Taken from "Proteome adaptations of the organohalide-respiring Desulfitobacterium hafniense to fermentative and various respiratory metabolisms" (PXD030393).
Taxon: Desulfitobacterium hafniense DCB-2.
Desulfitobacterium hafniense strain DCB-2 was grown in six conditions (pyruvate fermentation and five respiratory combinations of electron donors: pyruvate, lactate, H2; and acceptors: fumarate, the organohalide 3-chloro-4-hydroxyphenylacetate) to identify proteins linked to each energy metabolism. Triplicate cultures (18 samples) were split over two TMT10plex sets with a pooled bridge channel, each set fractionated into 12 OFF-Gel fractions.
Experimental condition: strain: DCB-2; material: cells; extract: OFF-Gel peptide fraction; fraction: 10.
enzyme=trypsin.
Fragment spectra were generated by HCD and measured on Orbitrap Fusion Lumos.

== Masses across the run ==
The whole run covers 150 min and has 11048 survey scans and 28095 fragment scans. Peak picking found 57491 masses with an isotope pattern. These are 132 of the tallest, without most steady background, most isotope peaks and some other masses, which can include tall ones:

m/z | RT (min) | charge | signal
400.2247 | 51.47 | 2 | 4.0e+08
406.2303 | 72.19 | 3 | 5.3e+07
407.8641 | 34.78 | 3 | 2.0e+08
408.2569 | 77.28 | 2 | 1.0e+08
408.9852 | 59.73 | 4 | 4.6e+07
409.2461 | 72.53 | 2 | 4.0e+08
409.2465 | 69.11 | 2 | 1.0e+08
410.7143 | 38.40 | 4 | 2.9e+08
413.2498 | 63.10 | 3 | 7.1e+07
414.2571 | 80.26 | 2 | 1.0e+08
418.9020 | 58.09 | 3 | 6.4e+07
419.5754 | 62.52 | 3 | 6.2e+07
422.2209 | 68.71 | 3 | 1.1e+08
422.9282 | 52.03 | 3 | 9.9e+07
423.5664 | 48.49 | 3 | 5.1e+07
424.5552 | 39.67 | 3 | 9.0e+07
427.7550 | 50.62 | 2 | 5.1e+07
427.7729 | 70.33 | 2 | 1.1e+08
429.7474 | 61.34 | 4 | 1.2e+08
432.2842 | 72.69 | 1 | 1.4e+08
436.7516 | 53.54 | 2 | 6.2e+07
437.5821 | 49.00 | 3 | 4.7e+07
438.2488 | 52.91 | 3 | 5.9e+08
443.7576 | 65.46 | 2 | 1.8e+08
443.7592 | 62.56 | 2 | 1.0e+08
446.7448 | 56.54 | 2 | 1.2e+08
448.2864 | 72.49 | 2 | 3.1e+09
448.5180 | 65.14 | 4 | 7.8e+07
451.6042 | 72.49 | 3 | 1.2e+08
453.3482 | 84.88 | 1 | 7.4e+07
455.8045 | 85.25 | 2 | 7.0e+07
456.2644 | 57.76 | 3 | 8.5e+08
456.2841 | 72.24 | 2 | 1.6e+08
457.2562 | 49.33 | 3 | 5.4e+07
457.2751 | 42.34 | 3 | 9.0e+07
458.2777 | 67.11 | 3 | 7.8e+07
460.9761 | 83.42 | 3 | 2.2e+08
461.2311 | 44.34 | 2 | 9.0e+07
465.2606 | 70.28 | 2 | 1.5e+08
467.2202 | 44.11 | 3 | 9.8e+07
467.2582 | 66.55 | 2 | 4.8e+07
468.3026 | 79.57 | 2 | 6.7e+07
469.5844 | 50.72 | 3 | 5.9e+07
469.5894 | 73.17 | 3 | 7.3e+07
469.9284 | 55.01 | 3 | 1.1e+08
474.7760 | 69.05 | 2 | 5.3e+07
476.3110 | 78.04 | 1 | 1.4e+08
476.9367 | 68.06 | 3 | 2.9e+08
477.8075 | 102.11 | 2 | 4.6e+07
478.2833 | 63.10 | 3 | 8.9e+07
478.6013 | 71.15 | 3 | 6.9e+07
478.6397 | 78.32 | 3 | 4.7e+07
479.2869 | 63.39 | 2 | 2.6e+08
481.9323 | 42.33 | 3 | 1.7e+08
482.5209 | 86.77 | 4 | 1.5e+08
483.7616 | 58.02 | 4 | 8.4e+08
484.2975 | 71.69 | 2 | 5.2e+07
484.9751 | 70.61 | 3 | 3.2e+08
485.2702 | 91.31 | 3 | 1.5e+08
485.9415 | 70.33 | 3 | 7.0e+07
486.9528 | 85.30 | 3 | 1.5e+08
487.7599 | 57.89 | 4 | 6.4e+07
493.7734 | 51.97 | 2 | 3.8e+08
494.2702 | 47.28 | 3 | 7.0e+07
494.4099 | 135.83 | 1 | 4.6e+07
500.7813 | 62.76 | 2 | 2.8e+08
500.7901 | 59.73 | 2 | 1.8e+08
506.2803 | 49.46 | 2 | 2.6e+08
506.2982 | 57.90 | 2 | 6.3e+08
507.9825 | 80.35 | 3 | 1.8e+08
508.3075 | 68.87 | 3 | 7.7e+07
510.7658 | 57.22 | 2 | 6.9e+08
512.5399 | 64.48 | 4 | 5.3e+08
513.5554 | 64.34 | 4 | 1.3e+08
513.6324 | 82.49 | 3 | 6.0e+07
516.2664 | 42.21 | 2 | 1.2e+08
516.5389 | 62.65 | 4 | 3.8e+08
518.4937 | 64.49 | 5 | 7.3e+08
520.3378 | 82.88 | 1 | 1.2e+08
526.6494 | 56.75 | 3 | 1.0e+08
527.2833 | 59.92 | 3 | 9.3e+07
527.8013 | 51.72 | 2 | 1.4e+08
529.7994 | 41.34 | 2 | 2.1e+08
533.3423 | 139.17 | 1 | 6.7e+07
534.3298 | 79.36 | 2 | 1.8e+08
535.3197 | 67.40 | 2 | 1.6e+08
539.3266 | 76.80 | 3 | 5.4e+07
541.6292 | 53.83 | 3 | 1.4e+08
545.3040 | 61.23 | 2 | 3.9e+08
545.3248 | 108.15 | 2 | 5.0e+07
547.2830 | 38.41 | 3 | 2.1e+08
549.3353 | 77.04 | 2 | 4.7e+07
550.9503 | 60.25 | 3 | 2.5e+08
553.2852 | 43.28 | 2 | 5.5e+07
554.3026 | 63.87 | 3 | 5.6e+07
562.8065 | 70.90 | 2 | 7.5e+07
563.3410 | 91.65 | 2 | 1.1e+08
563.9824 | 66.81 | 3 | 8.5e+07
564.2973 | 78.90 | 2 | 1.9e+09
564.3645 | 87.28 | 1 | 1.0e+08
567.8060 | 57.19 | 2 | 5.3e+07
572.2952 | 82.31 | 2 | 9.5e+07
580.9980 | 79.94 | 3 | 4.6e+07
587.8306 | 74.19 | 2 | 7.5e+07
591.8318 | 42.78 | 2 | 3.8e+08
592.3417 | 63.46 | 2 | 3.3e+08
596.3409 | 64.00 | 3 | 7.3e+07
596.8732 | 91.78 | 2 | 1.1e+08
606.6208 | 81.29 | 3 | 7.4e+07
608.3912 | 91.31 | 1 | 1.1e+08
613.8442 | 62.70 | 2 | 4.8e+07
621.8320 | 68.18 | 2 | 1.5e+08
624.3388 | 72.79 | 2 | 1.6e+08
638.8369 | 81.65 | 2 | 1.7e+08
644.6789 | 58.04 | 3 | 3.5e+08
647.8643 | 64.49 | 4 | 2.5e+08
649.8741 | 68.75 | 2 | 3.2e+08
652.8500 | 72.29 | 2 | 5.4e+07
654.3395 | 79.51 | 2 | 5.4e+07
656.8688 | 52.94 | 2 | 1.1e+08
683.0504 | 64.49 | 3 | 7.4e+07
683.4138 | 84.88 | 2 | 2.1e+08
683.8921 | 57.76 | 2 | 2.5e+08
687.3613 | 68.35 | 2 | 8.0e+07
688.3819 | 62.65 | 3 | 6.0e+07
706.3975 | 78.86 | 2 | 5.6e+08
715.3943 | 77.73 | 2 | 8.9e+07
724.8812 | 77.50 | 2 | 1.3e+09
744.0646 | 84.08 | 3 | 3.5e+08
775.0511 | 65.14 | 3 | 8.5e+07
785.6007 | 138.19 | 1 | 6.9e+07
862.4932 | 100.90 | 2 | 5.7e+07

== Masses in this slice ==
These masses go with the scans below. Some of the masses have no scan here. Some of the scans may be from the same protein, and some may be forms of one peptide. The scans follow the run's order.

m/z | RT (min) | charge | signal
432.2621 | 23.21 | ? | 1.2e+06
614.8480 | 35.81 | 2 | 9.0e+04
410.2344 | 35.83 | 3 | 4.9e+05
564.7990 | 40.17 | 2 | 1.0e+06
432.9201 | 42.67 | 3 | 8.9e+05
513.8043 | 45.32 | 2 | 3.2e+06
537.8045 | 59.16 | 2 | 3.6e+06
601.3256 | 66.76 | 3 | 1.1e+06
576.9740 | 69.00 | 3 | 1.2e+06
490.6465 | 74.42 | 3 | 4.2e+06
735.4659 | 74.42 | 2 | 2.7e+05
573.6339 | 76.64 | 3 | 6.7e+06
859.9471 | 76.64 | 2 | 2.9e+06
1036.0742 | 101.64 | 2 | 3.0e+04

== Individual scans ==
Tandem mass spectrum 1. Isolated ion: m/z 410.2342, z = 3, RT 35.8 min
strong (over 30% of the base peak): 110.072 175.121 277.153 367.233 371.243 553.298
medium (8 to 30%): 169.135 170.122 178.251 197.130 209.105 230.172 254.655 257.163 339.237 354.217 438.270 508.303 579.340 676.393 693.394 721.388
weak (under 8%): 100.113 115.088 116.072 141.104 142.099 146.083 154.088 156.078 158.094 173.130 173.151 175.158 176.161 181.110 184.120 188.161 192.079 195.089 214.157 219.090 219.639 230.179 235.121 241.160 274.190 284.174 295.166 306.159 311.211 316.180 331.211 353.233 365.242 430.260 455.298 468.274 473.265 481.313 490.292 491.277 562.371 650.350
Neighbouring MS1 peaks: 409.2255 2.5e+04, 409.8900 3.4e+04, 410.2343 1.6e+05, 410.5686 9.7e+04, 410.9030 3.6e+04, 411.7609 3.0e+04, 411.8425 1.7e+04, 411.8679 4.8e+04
Candidate: [TMT6plex]-HADPAHPVR (99%)
Assignments:
  175.121 y1
  274.190 y2
  371.243 y3
  508.303 y4
  254.655 y4 2+
  579.340 y5
  676.393 y6
  367.233 b1
  184.120 b1 2+
  438.270 b2
  219.639 b2 2+
  553.298 b3
  277.153 b3 2+
  650.350 b4
  721.388 b5
  158.094 y1-NH3
  257.163 y2-NH3
  353.233 y3-H2O
  354.217 y3-NH3
  490.292 y4-H2O
  491.277 y4-NH3
  339.237 a1
  693.394 a5
  169.135 int PV-CO
  181.110 int AH-CO
  197.130 int PV
  209.105 int AH
  235.121 int HP
  306.159 int PAH
  110.072 immonium H
  230.172 tag ion

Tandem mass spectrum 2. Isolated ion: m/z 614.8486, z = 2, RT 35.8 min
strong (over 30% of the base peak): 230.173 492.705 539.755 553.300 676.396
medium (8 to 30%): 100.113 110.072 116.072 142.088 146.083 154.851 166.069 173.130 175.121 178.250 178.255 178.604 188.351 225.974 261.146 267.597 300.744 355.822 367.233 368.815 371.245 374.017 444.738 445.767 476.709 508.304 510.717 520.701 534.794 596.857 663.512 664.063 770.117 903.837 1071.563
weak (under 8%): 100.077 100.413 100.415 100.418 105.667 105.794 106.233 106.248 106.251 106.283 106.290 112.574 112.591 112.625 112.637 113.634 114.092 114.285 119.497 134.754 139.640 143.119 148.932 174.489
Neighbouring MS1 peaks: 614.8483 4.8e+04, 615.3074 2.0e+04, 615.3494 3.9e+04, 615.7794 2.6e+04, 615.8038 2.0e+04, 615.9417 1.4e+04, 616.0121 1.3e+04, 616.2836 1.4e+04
Same neutral mass as scan 1, at another charge and at about the same time. Recurring here: scan 1's b1, b3, y1, y3, y4 and y6.
Candidate: [TMT6plex]-HADPAHPVR (95%)
Assignments:
  175.121 y1
  371.245 y3
  508.304 y4
  676.396 y6
  367.233 b1
  553.300 b3
  110.072 immonium H
  230.173 tag ion

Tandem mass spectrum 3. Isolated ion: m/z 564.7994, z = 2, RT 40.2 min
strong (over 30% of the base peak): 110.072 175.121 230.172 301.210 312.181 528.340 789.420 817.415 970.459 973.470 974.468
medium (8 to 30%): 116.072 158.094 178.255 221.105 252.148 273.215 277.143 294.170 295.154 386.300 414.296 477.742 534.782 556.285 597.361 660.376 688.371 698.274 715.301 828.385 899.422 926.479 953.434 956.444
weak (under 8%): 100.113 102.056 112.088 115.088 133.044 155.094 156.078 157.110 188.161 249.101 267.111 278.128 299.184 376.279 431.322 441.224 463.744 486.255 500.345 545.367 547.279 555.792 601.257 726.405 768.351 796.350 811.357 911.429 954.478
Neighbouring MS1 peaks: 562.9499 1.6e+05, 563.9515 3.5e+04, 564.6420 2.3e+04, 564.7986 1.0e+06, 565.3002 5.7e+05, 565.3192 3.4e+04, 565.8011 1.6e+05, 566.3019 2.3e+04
Candidate: [TMT6plex]-ALNC[Carbamidomethyl]EHR (90%)
Assignments:
  175.121 y1
  312.181 y2
  441.224 y3
  601.257 y4
  715.301 y5
  828.385 y6
  301.210 b1
  414.296 b2
  528.340 b3
  688.371 b4
  817.415 b5
  954.478 b6
  477.742 b6 2+
  157.110 y1-H2O
  158.094 y1-NH3
  294.170 y2-H2O
  295.154 y2-NH3
  698.274 y5-NH3
  811.357 y6-NH3
  273.215 a1
  386.300 a2
  500.345 a3
  660.376 a4
  789.420 a5
  926.479 a6
  555.792 precursor-H2O 2+
  556.285 precursor-NH3 2+
  249.101 int EH-H2O
  267.111 int EH
  102.056 immonium E
  110.072 immonium H
  112.088 immonium R-NH3
  133.044 immonium C(cam)
  230.172 tag ion

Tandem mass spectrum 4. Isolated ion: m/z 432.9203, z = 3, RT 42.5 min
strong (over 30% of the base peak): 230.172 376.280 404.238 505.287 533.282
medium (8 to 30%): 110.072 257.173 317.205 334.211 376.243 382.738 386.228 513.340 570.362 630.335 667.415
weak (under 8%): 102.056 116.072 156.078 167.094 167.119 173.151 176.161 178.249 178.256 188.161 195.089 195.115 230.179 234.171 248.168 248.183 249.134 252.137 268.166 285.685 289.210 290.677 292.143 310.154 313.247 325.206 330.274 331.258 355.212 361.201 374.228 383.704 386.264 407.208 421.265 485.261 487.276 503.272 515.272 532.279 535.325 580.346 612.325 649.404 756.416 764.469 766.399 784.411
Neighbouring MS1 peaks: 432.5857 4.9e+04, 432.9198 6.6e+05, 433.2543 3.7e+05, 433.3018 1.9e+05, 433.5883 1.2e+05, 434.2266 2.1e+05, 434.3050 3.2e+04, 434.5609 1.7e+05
Candidate: [TMT6plex]-SSEPPGHK[TMT6plex] (99%)
Assignments:
  376.280 y1
  513.340 y2
  257.173 y2 2+
  570.362 y3
  285.685 y3 2+
  667.415 y4
  334.211 y4 2+
  764.469 y5
  382.738 y5 2+
  317.205 b1
  404.238 b2
  533.282 b3
  630.335 b4
  784.411 b6
  649.404 y4-H2O
  374.228 y5-NH3 2+
  386.228 b2-H2O
  515.272 b3-H2O
  612.325 b4-H2O
  766.399 b6-H2O
  289.210 a1
  376.243 a2
  505.287 a3
  756.416 a6
  167.094 int GH-CO
  167.119 int PP-CO
  195.089 int GH
  195.115 int PP
  252.137 int PPG
  292.143 int PGH
  102.056 immonium E
  110.072 immonium H
  230.172 tag ion

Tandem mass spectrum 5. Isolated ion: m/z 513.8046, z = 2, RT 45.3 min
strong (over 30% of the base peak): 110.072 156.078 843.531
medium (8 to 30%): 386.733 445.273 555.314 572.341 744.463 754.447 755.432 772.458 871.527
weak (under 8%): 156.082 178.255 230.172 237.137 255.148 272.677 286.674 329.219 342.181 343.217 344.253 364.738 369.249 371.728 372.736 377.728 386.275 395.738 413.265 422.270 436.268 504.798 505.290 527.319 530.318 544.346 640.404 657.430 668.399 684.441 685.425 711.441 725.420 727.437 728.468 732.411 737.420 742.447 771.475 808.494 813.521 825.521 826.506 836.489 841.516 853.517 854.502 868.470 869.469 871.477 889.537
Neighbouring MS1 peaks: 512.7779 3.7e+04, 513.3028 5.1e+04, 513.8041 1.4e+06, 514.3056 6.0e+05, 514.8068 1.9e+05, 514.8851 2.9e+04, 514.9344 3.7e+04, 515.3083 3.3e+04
Candidate: [TMT6plex]-RGEISVH (95%)
Assignments:
  156.078 y1
  255.148 y2
  342.181 y3
  386.275 b1
  572.341 b3
  685.425 b4
  343.217 b4 2+
  772.458 b5
  386.733 b5 2+
  871.527 b6
  436.268 b6 2+
  237.137 y2-H2O
  555.314 b3-NH3
  668.399 b4-NH3
  754.447 b5-H2O
  755.432 b5-NH3
  377.728 b5-H2O 2+
  853.517 b6-H2O
  854.502 b6-NH3
  544.346 a3
  657.430 a4
  744.463 a5
  843.531 a6
  504.798 precursor-H2O 2+
  505.290 precursor-NH3 2+
  110.072 immonium H
  230.172 tag ion

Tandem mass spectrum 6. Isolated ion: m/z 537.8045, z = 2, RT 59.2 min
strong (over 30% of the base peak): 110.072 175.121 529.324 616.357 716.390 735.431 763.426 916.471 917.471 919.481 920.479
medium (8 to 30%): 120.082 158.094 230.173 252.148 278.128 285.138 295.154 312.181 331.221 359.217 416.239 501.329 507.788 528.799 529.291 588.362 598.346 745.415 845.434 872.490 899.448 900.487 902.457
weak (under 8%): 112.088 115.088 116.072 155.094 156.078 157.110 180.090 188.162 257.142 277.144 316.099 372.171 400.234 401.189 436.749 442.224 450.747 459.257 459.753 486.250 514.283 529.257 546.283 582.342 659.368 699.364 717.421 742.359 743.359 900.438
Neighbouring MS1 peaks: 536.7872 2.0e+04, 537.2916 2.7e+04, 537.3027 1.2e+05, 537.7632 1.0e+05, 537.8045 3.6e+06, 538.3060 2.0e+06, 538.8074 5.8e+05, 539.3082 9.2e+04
Candidate: [TMT6plex]-EGLSFHR (99%)
Assignments:
  175.121 y1
  312.181 y2
  546.283 y4
  659.368 y5
  716.390 y6
  359.217 b1
  416.239 b2
  529.324 b3
  616.357 b4
  763.426 b5
  900.487 b6
  450.747 b6 2+
  157.110 y1-H2O
  158.094 y1-NH3
  295.154 y2-NH3
  442.224 y3-NH3
  529.257 y4-NH3
  699.364 y6-NH3
  598.346 b4-H2O
  745.415 b5-H2O
  331.221 a1
  501.329 a3
  588.362 a4
  735.431 a5
  872.490 a6
  528.799 precursor-H2O 2+
  529.291 precursor-NH3 2+
  257.142 int FH-CO
  285.138 int FH
  372.171 int SFH
  110.072 immonium H
  112.088 immonium R-NH3
  120.082 immonium F
  230.173 tag ion

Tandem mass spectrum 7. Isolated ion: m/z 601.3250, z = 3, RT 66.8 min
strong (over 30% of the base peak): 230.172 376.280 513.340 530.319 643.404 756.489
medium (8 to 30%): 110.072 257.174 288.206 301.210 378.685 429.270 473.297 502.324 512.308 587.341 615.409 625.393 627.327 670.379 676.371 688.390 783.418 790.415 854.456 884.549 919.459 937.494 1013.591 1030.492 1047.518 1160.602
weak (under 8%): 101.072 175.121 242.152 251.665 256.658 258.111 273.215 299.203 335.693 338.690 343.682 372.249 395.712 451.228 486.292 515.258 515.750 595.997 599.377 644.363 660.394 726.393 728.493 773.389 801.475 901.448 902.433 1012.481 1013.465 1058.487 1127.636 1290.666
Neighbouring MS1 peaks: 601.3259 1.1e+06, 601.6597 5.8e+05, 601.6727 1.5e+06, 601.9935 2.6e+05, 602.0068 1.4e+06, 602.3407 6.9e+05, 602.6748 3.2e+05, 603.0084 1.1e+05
Candidate: [TMT6plex]-AATNTLM[Oxidation]AGVSHDLR (99%)
Assignments:
  175.121 y1
  288.206 y2
  627.327 y5
  726.393 y6
  783.418 y7
  854.456 y8
  301.210 b1
  372.249 b2
  473.297 b3
  587.341 b4
  688.390 b5
  801.475 b6
  937.494 y9-CH4SO
  670.379 b5-H2O
  273.215 a1
  660.394 a5
  110.072 immonium H
  230.172 tag ion

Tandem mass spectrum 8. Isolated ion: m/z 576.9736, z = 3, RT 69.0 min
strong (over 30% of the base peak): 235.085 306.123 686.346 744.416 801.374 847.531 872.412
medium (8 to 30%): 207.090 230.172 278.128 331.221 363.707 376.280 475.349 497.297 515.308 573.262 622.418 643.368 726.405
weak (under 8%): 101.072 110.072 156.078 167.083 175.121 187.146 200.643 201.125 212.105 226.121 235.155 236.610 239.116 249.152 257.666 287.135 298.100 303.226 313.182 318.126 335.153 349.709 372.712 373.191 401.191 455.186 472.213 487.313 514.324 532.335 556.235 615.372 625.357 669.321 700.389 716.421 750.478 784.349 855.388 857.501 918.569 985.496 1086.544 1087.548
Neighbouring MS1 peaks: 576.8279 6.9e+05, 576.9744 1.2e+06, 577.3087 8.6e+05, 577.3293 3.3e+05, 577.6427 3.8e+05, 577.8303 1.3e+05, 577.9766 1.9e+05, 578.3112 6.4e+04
Candidate: [TMT6plex]-TPSQTLAN[Deamidated]LTHC[Carbamidomethyl]R (99%)
Assignments:
  175.121 y1
  335.153 y2
  472.213 y3
  236.610 y3 2+
  573.262 y4
  287.135 y4 2+
  686.346 y5
  801.374 y6
  401.191 y6 2+
  872.412 y7
  985.496 y8
  1086.544 y9
  331.221 b1
  515.308 b3
  643.368 b4
  744.416 b5
  857.501 b6
  318.126 y2-NH3
  455.186 y3-NH3
  556.235 y4-NH3
  278.128 y4-H2O 2+
  669.321 y5-NH3
  784.349 y6-NH3
  855.388 y7-NH3
  497.297 b3-H2O
  625.357 b4-H2O
  726.405 b5-H2O
  303.226 a1
  487.313 a3
  615.372 a4
  716.421 a5
  239.116 int TH
  298.100 int HC[Carbamidomethyl]
  101.072 immonium Q
  110.072 immonium H
  230.172 tag ion
  1087.548 y9 13C

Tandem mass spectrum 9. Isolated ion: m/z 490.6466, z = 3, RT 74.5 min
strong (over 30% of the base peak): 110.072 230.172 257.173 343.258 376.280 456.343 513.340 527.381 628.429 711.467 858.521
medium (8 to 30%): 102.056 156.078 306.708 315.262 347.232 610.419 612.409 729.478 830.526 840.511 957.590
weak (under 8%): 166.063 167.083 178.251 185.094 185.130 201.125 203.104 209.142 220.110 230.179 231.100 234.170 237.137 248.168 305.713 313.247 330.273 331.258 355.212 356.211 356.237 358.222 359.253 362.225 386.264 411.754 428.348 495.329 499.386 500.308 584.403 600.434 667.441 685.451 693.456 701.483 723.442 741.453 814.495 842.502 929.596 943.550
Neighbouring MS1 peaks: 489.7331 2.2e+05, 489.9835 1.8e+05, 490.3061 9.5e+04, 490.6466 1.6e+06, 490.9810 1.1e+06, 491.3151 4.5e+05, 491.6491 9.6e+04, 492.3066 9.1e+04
Candidate: [TMT6plex]-ILATTEVHK[TMT6plex] (99%)
Assignments:
  376.280 y1
  513.340 y2
  257.173 y2 2+
  612.409 y3
  306.708 y3 2+
  741.453 y4
  842.502 y5
  943.550 y6
  343.258 b1
  456.343 b2
  527.381 b3
  628.429 b4
  729.478 b5
  858.521 b6
  957.590 b7
  359.253 y1-NH3
  495.329 y2-H2O
  723.442 y4-H2O
  362.225 y4-H2O 2+
  610.419 b4-H2O
  711.467 b5-H2O
  840.511 b6-H2O
  315.262 a1
  428.348 a2
  499.386 a3
  600.434 a4
  701.483 a5
  830.526 a6
  929.596 a7
  185.094 int TT-H2O
  185.130 int LA
  203.104 int TT
  209.142 int VH-CO
  231.100 int TE
  237.137 int VH
  102.056 immonium E
  110.072 immonium H
  230.172 tag ion

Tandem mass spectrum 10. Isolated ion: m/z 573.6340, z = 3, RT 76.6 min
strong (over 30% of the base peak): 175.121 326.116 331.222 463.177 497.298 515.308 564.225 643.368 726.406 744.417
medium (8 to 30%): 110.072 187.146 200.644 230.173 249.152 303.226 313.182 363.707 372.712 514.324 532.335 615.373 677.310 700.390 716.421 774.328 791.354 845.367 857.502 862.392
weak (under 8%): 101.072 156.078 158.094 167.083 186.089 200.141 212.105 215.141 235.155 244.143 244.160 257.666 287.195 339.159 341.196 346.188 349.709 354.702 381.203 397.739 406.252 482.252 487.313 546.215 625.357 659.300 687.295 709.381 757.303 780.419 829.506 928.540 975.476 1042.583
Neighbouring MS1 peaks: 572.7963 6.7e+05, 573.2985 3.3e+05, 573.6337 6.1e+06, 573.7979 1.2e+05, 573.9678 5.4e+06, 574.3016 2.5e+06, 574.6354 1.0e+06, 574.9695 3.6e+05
Against scan 8, this peptide measures about 10.02 Da lighter. Shared peaks include that scan's b1, b3, b4, b5, b6 and y1. Moved by the same mass: that scan's y6 to 791.354, y7 to 862.392, y8 to 975.476.
Candidate: [TMT6plex]-TPSQTLANLTHC[Trioxidation]R (90%)
Assignments:
  175.121 y1
  326.116 y2
  463.177 y3
  564.225 y4
  677.310 y5
  339.159 y5 2+
  791.354 y6
  862.392 y7
  975.476 y8
  331.222 b1
  515.308 b3
  643.368 b4
  744.417 b5
  857.502 b6
  928.540 b7
  1042.583 b8
  158.094 y1-NH3
  546.215 y4-H2O
  659.300 y5-H2O
  774.328 y6-NH3
  845.367 y7-NH3
  497.298 b3-H2O
  625.357 b4-H2O
  726.406 b5-H2O
  303.226 a1
  487.313 a3
  615.373 a4
  716.421 a5
  829.506 a6
  186.089 int AN
  187.146 int TL-CO
  215.141 int TL
  101.072 immonium Q
  110.072 immonium H
  230.173 tag ion

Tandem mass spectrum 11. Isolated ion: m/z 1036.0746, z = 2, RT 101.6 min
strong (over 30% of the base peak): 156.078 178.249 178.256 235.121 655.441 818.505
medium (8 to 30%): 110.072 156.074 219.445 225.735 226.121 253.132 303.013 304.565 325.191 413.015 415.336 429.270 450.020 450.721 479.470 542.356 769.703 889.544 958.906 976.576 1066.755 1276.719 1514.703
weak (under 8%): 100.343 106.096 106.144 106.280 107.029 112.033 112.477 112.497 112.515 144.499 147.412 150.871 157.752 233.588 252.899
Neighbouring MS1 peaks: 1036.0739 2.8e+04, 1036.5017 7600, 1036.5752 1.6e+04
Candidate: [TMT6plex]-QALLYASTQAFPQVAPH (99%)
Assignments:
  156.078 y1
  253.132 y2
  429.270 b2
  542.356 b3
  655.441 b4
  818.505 b5
  889.544 b6
  976.576 b7
  1276.719 b10
  235.121 y2-H2O
  325.191 int PQV
  110.072 immonium H

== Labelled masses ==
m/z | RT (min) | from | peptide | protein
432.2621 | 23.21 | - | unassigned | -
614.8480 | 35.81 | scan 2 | [TMT6plex]-HADPAHPVR | histidine kinase (B8FY04)
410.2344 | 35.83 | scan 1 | [TMT6plex]-HADPAHPVR | histidine kinase (B8FY04)
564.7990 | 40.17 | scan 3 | [TMT6plex]-ALNC[Carbamidomethyl]EHR | DNA-directed DNA polymerase (B8FY14)
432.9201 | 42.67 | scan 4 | [TMT6plex]-SSEPPGHK[TMT6plex] | DNA-directed DNA polymerase (B8FY14)
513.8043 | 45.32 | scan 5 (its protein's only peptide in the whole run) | [TMT6plex]-RGEISVH | lysS (rests on one peptide)
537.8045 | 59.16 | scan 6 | [TMT6plex]-EGLSFHR | DNA-directed DNA polymerase (B8FY14)
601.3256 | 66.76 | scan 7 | [TMT6plex]-AATNTLM[Oxidation]AGVSHDLR | histidine kinase (B8FY04)
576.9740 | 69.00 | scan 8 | [TMT6plex]-TPSQTLAN[Deamidated]LTHC[Carbamidomethyl]R | CO dehydrogenase/acetyl-CoA synthase delta subunit, TIM barrel (B8FXA1)
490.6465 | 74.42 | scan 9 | [TMT6plex]-ILATTEVHK[TMT6plex] | DNA-directed DNA polymerase (B8FY14)
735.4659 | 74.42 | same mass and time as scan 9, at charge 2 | [TMT6plex]-ILATTEVHK[TMT6plex] | DNA-directed DNA polymerase (B8FY14)
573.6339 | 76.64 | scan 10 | [TMT6plex]-TPSQTLANLTHC[Trioxidation]R | CO dehydrogenase/acetyl-CoA synthase delta subunit, TIM barrel (B8FXA1)
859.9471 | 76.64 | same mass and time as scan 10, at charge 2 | [TMT6plex]-TPSQTLANLTHC[Trioxidation]R | CO dehydrogenase/acetyl-CoA synthase delta subunit, TIM barrel (B8FXA1)
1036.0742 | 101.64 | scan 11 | [TMT6plex]-QALLYASTQAFPQVAPH | DNA-directed DNA polymerase (B8FY14)

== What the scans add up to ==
- Scans 1, 2 and 7: 2 peptides of histidine kinase (Dhaf_0040, B8FY04). These scans cover residues 232-246 and 364-372 of its 436 residues.
- Scans 3, 4, 6, 9 and 11: 5 peptides of DNA-directed DNA polymerase (Dhaf_0050, B8FY14). These scans cover residues 61-67, 153-161, 290-306, 404-411 and 479-485 of its 554 residues.